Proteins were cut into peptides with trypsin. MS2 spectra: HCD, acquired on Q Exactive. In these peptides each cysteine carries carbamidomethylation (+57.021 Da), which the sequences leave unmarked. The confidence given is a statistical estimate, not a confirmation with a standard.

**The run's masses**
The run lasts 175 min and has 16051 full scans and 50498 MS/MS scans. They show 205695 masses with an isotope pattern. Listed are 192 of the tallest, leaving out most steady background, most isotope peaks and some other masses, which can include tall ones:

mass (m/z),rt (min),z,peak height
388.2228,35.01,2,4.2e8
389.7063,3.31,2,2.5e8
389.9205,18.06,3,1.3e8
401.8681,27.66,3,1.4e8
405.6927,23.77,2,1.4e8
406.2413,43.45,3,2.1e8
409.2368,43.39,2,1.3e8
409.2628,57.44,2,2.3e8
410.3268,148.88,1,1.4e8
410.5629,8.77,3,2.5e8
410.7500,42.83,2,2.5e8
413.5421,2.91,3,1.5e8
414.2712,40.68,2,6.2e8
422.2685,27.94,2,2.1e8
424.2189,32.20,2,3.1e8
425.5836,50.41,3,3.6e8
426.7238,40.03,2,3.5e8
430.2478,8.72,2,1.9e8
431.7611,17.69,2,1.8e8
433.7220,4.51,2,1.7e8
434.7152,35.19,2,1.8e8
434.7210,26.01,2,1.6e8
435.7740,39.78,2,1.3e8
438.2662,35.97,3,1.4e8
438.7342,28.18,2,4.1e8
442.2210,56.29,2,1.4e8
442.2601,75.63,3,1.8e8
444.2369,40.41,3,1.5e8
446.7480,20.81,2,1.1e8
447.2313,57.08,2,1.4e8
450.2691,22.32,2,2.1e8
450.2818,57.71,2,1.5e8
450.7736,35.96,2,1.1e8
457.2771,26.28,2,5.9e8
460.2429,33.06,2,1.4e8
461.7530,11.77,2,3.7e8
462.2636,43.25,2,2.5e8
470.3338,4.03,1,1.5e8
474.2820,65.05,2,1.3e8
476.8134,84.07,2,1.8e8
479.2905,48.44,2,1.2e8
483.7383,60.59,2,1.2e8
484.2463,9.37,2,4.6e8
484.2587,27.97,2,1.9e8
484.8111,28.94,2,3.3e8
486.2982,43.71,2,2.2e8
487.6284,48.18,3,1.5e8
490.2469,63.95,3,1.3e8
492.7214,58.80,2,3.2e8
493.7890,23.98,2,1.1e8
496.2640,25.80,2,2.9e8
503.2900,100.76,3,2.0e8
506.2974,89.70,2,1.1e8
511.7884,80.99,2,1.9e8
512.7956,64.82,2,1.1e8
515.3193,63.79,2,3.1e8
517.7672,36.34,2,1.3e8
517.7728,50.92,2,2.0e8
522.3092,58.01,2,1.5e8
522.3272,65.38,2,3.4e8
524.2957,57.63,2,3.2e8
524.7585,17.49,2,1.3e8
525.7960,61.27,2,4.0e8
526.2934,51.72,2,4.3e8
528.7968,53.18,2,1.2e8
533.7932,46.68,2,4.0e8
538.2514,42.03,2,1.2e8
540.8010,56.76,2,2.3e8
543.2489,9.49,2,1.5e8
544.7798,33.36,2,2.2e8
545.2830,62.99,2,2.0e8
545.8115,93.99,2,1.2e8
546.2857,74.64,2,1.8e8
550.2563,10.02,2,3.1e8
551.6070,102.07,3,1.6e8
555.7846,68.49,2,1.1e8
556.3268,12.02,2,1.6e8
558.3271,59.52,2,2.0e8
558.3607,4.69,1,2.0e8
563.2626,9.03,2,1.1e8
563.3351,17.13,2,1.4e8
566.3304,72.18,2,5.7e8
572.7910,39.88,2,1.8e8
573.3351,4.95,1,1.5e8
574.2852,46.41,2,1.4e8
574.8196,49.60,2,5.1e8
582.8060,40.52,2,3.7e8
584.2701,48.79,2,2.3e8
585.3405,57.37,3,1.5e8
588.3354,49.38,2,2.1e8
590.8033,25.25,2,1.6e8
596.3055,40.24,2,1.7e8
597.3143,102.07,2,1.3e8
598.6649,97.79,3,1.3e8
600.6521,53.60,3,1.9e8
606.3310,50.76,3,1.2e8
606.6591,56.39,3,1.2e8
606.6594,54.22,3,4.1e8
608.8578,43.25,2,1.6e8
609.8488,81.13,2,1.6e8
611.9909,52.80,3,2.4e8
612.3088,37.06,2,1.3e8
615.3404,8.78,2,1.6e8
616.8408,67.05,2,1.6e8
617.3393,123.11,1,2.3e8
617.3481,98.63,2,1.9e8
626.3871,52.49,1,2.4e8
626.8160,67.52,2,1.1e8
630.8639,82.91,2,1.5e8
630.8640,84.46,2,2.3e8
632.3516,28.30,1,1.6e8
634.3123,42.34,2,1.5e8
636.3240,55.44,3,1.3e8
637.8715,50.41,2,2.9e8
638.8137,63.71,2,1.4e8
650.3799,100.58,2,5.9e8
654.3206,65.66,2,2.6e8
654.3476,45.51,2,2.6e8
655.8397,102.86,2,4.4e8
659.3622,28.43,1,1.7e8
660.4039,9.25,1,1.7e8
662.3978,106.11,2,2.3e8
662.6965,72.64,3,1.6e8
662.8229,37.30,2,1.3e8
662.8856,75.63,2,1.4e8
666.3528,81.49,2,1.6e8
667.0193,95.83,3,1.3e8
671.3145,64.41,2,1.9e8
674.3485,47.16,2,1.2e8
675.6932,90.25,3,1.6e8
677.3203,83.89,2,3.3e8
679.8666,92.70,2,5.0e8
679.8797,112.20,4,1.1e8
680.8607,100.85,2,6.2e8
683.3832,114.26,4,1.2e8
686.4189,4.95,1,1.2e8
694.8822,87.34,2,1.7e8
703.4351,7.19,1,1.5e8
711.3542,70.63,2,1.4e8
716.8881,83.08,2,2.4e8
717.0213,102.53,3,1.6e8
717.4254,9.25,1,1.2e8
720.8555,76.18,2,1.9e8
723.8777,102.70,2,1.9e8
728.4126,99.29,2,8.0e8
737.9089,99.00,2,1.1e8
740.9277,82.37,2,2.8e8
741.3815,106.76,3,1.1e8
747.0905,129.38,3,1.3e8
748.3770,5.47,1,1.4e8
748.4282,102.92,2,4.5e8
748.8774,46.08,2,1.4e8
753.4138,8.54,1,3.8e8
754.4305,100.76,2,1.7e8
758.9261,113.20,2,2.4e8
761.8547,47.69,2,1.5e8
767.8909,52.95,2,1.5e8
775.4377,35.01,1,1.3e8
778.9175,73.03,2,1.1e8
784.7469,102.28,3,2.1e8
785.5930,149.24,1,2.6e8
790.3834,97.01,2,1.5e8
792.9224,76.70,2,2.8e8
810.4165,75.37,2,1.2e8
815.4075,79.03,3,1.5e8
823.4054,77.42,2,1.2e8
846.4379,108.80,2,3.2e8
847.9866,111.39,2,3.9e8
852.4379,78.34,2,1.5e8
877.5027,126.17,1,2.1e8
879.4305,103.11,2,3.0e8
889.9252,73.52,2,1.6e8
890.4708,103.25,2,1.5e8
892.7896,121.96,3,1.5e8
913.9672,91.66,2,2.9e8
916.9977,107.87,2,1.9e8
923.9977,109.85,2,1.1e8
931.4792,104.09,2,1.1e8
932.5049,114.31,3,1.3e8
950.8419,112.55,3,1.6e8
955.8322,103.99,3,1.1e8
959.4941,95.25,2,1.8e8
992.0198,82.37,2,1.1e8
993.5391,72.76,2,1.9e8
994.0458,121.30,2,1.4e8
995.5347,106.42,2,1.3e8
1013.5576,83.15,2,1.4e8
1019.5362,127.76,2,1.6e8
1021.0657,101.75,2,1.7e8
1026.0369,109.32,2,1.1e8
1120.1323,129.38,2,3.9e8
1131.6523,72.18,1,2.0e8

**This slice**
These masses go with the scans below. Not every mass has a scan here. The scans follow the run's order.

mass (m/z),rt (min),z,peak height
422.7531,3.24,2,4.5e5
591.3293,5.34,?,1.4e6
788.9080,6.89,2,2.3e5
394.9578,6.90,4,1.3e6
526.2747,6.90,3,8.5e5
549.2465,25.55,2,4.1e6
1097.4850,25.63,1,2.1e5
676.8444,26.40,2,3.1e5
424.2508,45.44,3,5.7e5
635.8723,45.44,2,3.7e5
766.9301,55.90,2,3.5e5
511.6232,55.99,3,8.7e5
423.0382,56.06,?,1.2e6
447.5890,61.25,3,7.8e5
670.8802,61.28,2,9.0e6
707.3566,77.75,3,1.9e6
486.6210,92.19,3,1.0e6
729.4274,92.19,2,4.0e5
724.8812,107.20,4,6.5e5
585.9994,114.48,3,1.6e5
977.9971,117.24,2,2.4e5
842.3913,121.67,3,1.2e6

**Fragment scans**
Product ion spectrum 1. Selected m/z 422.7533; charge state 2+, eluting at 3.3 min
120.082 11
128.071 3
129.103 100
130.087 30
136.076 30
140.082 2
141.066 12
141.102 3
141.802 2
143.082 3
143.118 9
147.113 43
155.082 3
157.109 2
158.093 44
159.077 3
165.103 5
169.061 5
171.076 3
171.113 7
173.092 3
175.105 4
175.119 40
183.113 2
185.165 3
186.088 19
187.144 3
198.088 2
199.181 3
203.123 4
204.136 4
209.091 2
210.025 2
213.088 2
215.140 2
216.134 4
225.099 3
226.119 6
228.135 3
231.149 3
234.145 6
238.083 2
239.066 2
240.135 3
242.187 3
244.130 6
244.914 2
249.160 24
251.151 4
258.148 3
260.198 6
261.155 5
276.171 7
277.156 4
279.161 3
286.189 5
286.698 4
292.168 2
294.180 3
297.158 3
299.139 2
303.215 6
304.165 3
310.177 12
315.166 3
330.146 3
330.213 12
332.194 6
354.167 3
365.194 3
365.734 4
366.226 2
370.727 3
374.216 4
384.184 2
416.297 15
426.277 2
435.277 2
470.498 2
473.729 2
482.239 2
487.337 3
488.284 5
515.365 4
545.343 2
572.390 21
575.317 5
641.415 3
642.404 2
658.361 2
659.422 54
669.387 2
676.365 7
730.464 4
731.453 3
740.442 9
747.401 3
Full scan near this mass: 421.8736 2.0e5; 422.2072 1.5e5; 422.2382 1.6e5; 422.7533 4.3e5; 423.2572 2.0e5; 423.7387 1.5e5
What it could be:
1. NASGVIKR	almost certain
Peak identities:
y1-H2O 157.109
a2 158.093
b2-NH3 169.061
y1 175.119
b2 186.088
int. SGV-H2O 226.119
int. SGV 244.130
y2-NH3 286.189
y5²⁺ 286.698
y2 303.215
int. ASGV 315.166
y6²⁺ 330.213
y7²⁺ 365.734
y3 416.297
y4 515.365
y5 572.390
y6-H2O 641.415
y6 659.422
y7 730.464

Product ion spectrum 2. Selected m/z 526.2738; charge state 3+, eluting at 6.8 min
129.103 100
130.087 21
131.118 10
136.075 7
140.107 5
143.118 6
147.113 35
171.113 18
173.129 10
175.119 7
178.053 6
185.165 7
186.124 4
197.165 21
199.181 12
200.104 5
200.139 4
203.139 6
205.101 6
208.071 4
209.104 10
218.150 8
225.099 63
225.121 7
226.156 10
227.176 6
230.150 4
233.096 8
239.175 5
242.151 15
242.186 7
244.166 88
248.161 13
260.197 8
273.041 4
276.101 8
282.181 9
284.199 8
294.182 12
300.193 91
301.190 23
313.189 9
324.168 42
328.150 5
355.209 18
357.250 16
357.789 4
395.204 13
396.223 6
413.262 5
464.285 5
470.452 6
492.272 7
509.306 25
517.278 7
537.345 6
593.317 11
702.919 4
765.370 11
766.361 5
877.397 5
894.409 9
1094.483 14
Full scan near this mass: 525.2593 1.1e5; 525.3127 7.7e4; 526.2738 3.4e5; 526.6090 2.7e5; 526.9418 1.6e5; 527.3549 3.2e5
What it could be:
1. KILQAEEGDTHHAK	almost certain
Peak identities:
y1-H2O 129.103
y1-NH3 130.087
y1 147.113
y2-H2O 200.139
y2 218.150
b2 242.186
y3 355.209
y4 492.272
b5-NH3 537.345
y5 593.317
y7 765.370
y8-NH3 877.397
y8 894.409
y10 1094.483

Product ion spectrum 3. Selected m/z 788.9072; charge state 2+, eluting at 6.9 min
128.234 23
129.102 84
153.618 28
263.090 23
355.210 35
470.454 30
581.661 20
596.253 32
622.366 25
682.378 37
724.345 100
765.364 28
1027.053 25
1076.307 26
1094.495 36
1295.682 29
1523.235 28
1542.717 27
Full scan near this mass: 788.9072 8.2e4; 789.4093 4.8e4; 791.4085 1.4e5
The same neutral mass as scan 2, at another charge and at about the same time. Shared peaks include scan 2's y3, y7 and y10.
What it could be:
1. KILQAEEGDTHHAK	about even
Peak identities:
y1-H2O 129.102
y3 355.210
y7 765.364
y10 1094.495

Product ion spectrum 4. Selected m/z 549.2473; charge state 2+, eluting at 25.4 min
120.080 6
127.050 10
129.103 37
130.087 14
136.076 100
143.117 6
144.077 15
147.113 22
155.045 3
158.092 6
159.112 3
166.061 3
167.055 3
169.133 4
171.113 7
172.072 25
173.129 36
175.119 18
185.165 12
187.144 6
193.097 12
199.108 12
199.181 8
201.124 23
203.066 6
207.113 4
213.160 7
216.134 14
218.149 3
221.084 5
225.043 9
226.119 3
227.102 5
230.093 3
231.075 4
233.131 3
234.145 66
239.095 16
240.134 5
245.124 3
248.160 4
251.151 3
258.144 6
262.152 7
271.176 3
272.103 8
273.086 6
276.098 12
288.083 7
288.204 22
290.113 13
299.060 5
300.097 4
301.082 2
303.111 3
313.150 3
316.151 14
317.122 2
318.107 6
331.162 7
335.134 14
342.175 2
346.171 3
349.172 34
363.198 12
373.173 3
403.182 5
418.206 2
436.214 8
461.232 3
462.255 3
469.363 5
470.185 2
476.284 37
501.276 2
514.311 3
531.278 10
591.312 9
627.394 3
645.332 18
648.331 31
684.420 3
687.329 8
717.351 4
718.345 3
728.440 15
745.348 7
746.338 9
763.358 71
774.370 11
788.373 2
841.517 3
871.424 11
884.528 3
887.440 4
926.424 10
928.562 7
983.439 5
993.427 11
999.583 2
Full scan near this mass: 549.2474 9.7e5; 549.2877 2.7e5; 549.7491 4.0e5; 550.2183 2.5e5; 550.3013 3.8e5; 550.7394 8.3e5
What it could be:
1. NGYN[Deamidated]GDLTSR	almost certain
Peak identities:
imm Y 136.076
a2 144.077
b2-NH3 155.045
y1-NH3 158.092
b2 172.072
y1 175.119
y2-NH3 245.124
y2 262.152
int. N[Deamidated]GD 288.083
y6-NH3²⁺ 316.151
b3-H2O 317.122
b3-NH3 318.107
b3 335.134
y3-NH3 346.171
y3 363.198
y7-H2O²⁺ 373.173
y4 476.284
y5 591.312
y6 648.331
y7-H2O 745.348
y7-NH3 746.338
y7 763.358
y8 926.424
y9 983.439

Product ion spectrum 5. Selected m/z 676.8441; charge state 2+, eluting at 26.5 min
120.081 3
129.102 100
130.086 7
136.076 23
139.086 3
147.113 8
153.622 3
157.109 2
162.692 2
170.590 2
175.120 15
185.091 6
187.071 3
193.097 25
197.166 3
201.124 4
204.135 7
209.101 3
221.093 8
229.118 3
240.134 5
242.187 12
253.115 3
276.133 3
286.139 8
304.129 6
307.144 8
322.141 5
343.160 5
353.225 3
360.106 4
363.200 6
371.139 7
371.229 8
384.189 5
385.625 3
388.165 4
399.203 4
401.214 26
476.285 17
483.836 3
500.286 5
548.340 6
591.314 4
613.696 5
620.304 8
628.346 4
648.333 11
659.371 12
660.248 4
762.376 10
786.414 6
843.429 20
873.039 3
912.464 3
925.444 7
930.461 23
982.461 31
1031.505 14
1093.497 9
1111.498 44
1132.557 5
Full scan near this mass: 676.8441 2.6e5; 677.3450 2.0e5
What it could be:
1. LKEGYNGDLTSR	more likely than not
2. LKEGYNGDITSR	less likely
Peak identities (first sequence):
imm Y 136.076
y1-H2O 157.109
y1 175.120
b2 242.187
int. GDL 286.139
y3 363.200
b3 371.229
y4 476.285
b5 591.314
y11²⁺ 620.304
y6 648.333
b7 762.376
y8 925.444
y9 982.461
y10-H2O 1093.497
y10 1111.498

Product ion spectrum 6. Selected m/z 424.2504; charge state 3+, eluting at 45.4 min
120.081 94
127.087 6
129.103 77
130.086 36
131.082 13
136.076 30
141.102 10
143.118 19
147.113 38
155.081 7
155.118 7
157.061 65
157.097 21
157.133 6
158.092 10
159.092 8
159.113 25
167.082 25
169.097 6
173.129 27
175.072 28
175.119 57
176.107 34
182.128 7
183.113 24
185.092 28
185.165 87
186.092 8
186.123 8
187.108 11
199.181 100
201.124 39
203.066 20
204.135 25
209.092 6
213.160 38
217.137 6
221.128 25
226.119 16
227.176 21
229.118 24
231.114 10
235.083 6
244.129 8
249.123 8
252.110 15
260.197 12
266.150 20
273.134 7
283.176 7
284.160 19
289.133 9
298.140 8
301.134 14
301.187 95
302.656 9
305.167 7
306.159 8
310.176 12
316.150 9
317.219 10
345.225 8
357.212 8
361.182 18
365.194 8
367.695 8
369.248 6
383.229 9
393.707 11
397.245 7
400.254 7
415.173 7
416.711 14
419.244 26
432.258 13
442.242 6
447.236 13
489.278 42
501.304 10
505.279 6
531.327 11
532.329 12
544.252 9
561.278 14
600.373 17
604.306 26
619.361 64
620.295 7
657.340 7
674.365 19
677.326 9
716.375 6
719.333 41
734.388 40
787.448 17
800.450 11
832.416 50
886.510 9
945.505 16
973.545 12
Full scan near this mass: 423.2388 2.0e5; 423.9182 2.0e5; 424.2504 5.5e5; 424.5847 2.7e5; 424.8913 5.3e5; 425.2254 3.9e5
What it could be:
1. IIVIIDDKGER	almost certain
Peak identities:
y1-NH3 158.092
y1 175.119
a2 199.181
b2 227.176
y5²⁺ 302.656
y3 361.182
y7²⁺ 416.711
y4 489.278
y5 604.306
y6 719.333
y7 832.416
y8 945.505

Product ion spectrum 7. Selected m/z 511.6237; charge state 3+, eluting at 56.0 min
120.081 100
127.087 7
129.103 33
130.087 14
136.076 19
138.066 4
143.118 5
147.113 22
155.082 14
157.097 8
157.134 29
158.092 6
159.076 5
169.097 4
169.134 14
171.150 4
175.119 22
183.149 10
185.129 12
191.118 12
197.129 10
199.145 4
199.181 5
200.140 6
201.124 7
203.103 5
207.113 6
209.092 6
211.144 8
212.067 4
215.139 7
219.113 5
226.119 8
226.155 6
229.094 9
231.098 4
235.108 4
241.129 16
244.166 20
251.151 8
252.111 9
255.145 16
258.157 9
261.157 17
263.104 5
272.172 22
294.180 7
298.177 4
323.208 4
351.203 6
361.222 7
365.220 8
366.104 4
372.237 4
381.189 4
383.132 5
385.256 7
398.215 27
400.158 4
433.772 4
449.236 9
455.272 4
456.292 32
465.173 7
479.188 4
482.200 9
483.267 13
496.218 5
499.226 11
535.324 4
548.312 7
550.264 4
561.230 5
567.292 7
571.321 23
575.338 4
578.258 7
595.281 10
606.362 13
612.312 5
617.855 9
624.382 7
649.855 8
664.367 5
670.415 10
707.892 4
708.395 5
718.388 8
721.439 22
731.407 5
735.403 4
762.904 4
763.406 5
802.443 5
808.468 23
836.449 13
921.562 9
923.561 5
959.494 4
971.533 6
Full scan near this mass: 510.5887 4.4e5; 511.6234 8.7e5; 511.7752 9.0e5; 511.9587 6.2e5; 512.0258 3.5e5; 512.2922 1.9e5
What it could be:
1. VGNNNIISPLLHNK	almost certain
Peak identities:
a2 129.103
y1-NH3 130.087
y1 147.113
b2 157.097
y2 261.157
int. ISP 298.177
y6²⁺ 361.222
y3-NH3 381.189
y3 398.215
int. GNNN 400.158
b5-NH3 482.200
b5 499.226
b6-NH3 595.281
b6 612.312
y5 624.382
y13-H2O²⁺ 708.395
y6 721.439
y7 808.468

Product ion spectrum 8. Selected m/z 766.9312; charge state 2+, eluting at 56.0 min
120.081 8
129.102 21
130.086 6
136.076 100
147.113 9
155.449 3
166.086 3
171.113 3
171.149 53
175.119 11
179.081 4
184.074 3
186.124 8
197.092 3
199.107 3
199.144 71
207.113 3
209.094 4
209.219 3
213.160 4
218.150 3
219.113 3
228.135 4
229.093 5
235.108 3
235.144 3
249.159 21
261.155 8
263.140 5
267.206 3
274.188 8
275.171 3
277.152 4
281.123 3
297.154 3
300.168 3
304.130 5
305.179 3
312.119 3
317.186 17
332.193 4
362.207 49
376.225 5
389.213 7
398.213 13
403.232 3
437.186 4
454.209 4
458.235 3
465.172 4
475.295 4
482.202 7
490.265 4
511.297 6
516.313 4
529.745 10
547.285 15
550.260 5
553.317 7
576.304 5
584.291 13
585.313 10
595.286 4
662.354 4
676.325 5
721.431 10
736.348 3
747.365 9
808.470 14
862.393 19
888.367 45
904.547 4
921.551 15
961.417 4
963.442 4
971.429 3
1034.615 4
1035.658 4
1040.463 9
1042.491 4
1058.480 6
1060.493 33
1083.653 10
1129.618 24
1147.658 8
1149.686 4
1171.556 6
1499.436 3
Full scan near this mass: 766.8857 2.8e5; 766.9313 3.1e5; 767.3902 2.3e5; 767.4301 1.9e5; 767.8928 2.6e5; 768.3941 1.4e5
Same neutral mass as scan 7, in a different charge state and at about the same time. The peaks in common include that scan's y1, y2, y3, y6 and y7.
What it could be:
1. VGNNNIISPLLHNK	highly likely
Peak identities:
a2 129.102
y1-NH3 130.086
y1 147.113
y2 261.155
y3 398.213
b5-NH3 482.202
y4 511.297
b6-NH3 595.286
y6 721.431
y7 808.470
y8 921.551
y9 1034.615

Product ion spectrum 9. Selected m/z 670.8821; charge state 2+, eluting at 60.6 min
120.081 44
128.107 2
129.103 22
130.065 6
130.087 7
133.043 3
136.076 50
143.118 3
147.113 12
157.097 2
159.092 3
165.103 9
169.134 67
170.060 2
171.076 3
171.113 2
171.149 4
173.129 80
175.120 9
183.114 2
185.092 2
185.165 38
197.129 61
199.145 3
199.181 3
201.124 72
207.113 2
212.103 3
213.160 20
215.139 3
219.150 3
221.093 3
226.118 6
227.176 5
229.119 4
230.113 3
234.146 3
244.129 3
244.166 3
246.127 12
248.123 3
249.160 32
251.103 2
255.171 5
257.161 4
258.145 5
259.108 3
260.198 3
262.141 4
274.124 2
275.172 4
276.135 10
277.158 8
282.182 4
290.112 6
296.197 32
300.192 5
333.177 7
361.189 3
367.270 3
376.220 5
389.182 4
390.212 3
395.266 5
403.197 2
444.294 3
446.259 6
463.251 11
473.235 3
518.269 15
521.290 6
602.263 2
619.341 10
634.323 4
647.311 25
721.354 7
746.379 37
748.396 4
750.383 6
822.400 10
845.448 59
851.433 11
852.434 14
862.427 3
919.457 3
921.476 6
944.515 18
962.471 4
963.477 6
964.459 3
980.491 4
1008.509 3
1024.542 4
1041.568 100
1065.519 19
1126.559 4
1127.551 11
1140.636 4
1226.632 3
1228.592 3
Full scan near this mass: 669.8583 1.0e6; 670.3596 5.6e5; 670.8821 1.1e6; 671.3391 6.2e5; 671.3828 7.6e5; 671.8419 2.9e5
What it could be:
1. SLVPVVVEQTNR	almost certain
Peak identities:
a2 173.129
y1 175.120
b2-H2O 183.114
b2 201.124
b3-H2O 282.182
int. VPV 296.197
b3 300.192
y3 390.212
int. VPVV 395.266
y4 518.269
y9²⁺ 521.290
y5 647.311
y6 746.379
y7 845.448
y8 944.515
y9-NH3 1024.542
y9 1041.568
y10 1140.636

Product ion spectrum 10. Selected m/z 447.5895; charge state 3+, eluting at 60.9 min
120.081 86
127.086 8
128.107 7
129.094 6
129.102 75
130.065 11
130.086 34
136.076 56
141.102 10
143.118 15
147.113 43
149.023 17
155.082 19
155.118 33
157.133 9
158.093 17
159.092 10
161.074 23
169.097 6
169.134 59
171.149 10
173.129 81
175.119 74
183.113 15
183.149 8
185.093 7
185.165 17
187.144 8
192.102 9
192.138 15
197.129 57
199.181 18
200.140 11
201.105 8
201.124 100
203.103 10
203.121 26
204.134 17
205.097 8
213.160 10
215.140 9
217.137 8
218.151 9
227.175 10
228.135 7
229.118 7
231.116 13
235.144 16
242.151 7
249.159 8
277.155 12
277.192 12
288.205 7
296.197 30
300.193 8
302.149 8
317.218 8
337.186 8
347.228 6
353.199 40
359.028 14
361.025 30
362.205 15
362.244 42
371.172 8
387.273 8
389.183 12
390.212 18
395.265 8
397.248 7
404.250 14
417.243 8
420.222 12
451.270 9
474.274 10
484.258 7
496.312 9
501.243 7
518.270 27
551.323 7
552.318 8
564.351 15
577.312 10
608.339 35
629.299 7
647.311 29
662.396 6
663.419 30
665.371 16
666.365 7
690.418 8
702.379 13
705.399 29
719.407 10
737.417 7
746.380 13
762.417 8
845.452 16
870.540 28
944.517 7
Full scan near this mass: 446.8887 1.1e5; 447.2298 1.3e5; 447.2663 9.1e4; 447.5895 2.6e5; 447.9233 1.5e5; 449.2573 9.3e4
Same neutral mass as scan 9, in a different charge state and at about the same time. Shared peaks include that scan's b3, y1, y3, y4, y5, y6, y7 and y8.
What it could be:
1. SLVPVVVEQTNR	almost certain
Peak identities:
y1-NH3 158.093
a2 173.129
y1 175.119
b2-H2O 183.113
b2 201.124
int. VPV 296.197
b3 300.193
y3 390.212
int. VPVV 395.265
b4 397.248
b5 496.312
y4-NH3 501.243
y4 518.270
y5-H2O 629.299
y5 647.311
y6 746.380
y7 845.452
y8 944.517

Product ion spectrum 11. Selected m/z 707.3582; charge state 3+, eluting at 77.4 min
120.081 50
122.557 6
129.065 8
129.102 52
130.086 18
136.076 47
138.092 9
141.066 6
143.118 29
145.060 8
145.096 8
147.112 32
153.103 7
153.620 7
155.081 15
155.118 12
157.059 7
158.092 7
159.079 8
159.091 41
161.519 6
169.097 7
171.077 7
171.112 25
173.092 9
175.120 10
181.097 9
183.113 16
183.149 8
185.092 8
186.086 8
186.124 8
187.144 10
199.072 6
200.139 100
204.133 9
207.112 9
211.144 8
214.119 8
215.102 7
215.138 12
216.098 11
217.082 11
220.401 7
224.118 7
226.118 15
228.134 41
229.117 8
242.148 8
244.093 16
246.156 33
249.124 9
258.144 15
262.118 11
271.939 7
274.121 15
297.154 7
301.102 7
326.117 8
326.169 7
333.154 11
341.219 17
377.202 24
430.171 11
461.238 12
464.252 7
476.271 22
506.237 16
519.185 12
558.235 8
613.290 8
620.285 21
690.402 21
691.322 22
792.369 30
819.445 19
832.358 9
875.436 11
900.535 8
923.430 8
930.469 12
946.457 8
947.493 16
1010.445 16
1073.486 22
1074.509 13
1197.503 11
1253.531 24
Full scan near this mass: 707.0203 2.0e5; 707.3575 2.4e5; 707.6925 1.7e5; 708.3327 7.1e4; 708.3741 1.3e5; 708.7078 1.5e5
What it could be:
1. NLICDKDVDVQETLVTEK isolated at M+1	almost certain
Peak identities:
y1-H2O 129.102
y1-NH3 130.086
y1 147.112
a2 200.139
b2 228.134
y2-H2O 258.144
b3 341.219
y3 377.202
y4 476.271
int. CDKD 519.185
y6 690.402
y7 819.445
y8-NH3 930.469
y16²⁺ 946.457
y8 947.493
b9 1073.486

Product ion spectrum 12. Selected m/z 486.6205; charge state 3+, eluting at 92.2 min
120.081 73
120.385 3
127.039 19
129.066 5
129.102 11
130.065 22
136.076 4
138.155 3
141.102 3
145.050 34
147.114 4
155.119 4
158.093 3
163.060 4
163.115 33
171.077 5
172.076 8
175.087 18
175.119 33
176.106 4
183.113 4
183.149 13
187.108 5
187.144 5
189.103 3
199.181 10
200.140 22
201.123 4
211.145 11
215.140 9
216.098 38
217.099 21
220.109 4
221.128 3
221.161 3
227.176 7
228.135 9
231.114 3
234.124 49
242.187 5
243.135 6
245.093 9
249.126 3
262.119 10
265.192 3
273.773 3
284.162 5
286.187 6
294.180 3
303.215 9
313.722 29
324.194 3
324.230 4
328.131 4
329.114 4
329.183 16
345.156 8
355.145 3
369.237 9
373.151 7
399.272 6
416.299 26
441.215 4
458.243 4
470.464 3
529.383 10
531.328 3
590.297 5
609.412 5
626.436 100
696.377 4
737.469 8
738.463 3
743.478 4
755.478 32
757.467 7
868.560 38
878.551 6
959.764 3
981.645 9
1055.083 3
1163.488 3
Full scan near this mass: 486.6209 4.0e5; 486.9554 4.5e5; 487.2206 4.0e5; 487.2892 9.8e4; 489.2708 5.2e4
What it could be:
1. NFTNILEPIIKR	almost certain
Peak identities:
imm F 120.081
y1-NH3 158.093
y1 175.119
int. PI-CO 183.149
int. IL-CO 199.181
y3-NH3²⁺ 200.140
int. PI 211.145
int. LE-CO 215.140
int. TN 216.098
int. FT-CO 221.128
int. IL 227.176
int. NI 228.135
int. FT-H2O 231.114
a2 234.124
int. IK 242.187
int. LE 243.135
b2-NH3 245.093
int. FT 249.126
b2 262.119
y4²⁺ 265.192
y2-NH3 286.187
y2 303.215
y5²⁺ 313.722
int. PII 324.230
int. TNI 329.183
b3-H2O 345.156
y6-H2O²⁺ 369.237
y3-NH3 399.272
y3 416.299
y4 529.383
b5 590.297
y5-NH3 609.412
y5 626.436
y6-H2O 737.469
y6 755.478
y7 868.560
y8 981.645

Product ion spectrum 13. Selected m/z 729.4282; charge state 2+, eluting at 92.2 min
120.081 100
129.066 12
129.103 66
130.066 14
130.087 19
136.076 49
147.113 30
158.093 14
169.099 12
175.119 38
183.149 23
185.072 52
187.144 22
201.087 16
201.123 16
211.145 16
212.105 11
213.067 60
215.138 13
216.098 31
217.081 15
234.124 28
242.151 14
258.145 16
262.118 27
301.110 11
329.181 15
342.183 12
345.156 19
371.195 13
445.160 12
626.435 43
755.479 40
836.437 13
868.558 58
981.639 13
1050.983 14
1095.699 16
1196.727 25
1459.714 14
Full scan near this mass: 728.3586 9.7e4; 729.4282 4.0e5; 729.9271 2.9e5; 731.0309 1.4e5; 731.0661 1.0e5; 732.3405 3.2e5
Same neutral mass as scan 12, at another charge and at about the same time. Recurring here: that scan's b2, y1, y5, y6, y7 and y8.
What it could be:
1. NFTNILEPIIKR	almost certain
Peak identities:
imm F 120.081
y1-NH3 158.093
y1 175.119
int. PI-CO 183.149
int. PI 211.145
int. TN 216.098
a2 234.124
b2 262.118
int. TNI 329.181
b3-H2O 345.156
y5 626.435
y6 755.479
y7 868.558
y8 981.639
y9 1095.699
y10 1196.727

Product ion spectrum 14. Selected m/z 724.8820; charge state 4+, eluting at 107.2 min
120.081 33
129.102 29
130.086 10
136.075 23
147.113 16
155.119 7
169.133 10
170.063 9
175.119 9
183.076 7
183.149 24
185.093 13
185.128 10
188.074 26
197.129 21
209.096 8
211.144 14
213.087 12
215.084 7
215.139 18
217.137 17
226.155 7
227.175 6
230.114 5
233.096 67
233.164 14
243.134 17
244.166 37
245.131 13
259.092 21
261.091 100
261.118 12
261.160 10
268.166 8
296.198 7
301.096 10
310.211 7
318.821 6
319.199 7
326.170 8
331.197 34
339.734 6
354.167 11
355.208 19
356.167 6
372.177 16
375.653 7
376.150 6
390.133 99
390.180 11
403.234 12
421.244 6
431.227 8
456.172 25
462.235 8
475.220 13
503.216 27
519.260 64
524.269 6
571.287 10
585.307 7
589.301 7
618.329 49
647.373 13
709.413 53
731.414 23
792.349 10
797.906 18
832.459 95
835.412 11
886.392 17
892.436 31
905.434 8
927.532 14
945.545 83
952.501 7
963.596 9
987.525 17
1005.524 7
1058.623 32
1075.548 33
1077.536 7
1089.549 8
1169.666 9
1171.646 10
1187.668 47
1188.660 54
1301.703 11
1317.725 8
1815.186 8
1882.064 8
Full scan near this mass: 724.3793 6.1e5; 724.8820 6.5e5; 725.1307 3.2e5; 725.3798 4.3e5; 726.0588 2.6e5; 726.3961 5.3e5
What it could be:
1. LEDRYDIVALLPIGYPDQDPSPRPR isolated at M+1	highly likely
Peak identities:
imm Y 136.075
y1 175.119
a2 215.139
b2 243.134
y6²⁺ 355.208
y6 709.413
b6 792.349
y14²⁺ 797.906
b7 905.434
y8 952.501
y18-NH3²⁺ 987.525
b9 1075.548
b11 1301.703

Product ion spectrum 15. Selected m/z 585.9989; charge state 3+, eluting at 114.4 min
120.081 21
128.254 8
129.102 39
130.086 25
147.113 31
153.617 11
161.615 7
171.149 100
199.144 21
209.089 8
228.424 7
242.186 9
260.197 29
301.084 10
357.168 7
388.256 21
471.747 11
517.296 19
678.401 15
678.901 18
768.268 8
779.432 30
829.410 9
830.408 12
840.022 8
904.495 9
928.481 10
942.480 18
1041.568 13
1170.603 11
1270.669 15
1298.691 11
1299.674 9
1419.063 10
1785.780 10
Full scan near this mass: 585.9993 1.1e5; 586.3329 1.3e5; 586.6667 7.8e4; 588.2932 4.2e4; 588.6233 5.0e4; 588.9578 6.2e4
What it could be:
1. VVSDDRIIEIVEGALK	highly likely
Peak identities:
y1-H2O 129.102
y1-NH3 130.086
y1 147.113
a2 171.149
b2 199.144
y2-H2O 242.186
y2 260.197
y4 388.256
y5 517.296
y12²⁺ 678.401
y12²⁺ iso1 678.901
y14²⁺ 779.432

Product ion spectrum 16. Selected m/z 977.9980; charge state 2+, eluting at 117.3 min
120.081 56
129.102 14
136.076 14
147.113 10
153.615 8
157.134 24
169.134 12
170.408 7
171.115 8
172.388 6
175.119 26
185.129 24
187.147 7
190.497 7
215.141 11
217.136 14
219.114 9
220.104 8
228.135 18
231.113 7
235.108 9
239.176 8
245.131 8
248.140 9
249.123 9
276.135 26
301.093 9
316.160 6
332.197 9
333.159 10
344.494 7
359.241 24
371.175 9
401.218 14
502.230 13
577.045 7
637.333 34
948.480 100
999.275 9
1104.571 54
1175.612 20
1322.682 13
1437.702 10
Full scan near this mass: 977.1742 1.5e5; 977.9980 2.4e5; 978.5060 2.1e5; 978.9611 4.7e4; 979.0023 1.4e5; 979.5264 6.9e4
What it could be:
1. AIFSVDFAGVPVDYDALR	almost certain
Peak identities:
imm F 120.081
imm Y 136.076
a2 157.134
y1 175.119
b2 185.129
int. FA 219.114
int. AGV 228.135
int. FS 235.108
int. FAG 276.135
b3 332.197
y3 359.241
b4-H2O 401.218
y5 637.333
y8 948.480
b11 1104.571
y11 1175.612
y12 1322.682
y13 1437.702

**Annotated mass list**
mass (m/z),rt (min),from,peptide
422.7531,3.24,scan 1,NASGVIKR
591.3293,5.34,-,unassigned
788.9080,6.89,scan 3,KILQAEEGDTHHAK (uncertain)
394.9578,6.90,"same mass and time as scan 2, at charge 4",KILQAEEGDTHHAK
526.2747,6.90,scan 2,KILQAEEGDTHHAK
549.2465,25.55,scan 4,NGYN[Deamidated]GDLTSR
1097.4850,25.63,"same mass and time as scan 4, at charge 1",NGYN[Deamidated]GDLTSR
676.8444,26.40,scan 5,LKEGYNGDLTSR (I or L uncertain)
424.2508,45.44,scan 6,IIVIIDDKGER
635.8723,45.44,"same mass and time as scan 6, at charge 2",IIVIIDDKGER
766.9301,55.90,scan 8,VGNNNIISPLLHNK
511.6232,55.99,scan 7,VGNNNIISPLLHNK
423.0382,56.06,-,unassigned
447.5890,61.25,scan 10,SLVPVVVEQTNR
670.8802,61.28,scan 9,SLVPVVVEQTNR
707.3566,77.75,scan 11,NLICDKDVDVQETLVTEK isolated at M+1
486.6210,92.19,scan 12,NFTNILEPIIKR
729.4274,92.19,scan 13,NFTNILEPIIKR
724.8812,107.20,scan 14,LEDRYDIVALLPIGYPDQDPSPRPR isolated at M+1
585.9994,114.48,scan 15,VVSDDRIIEIVEGALK
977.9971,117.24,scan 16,AIFSVDFAGVPVDYDALR
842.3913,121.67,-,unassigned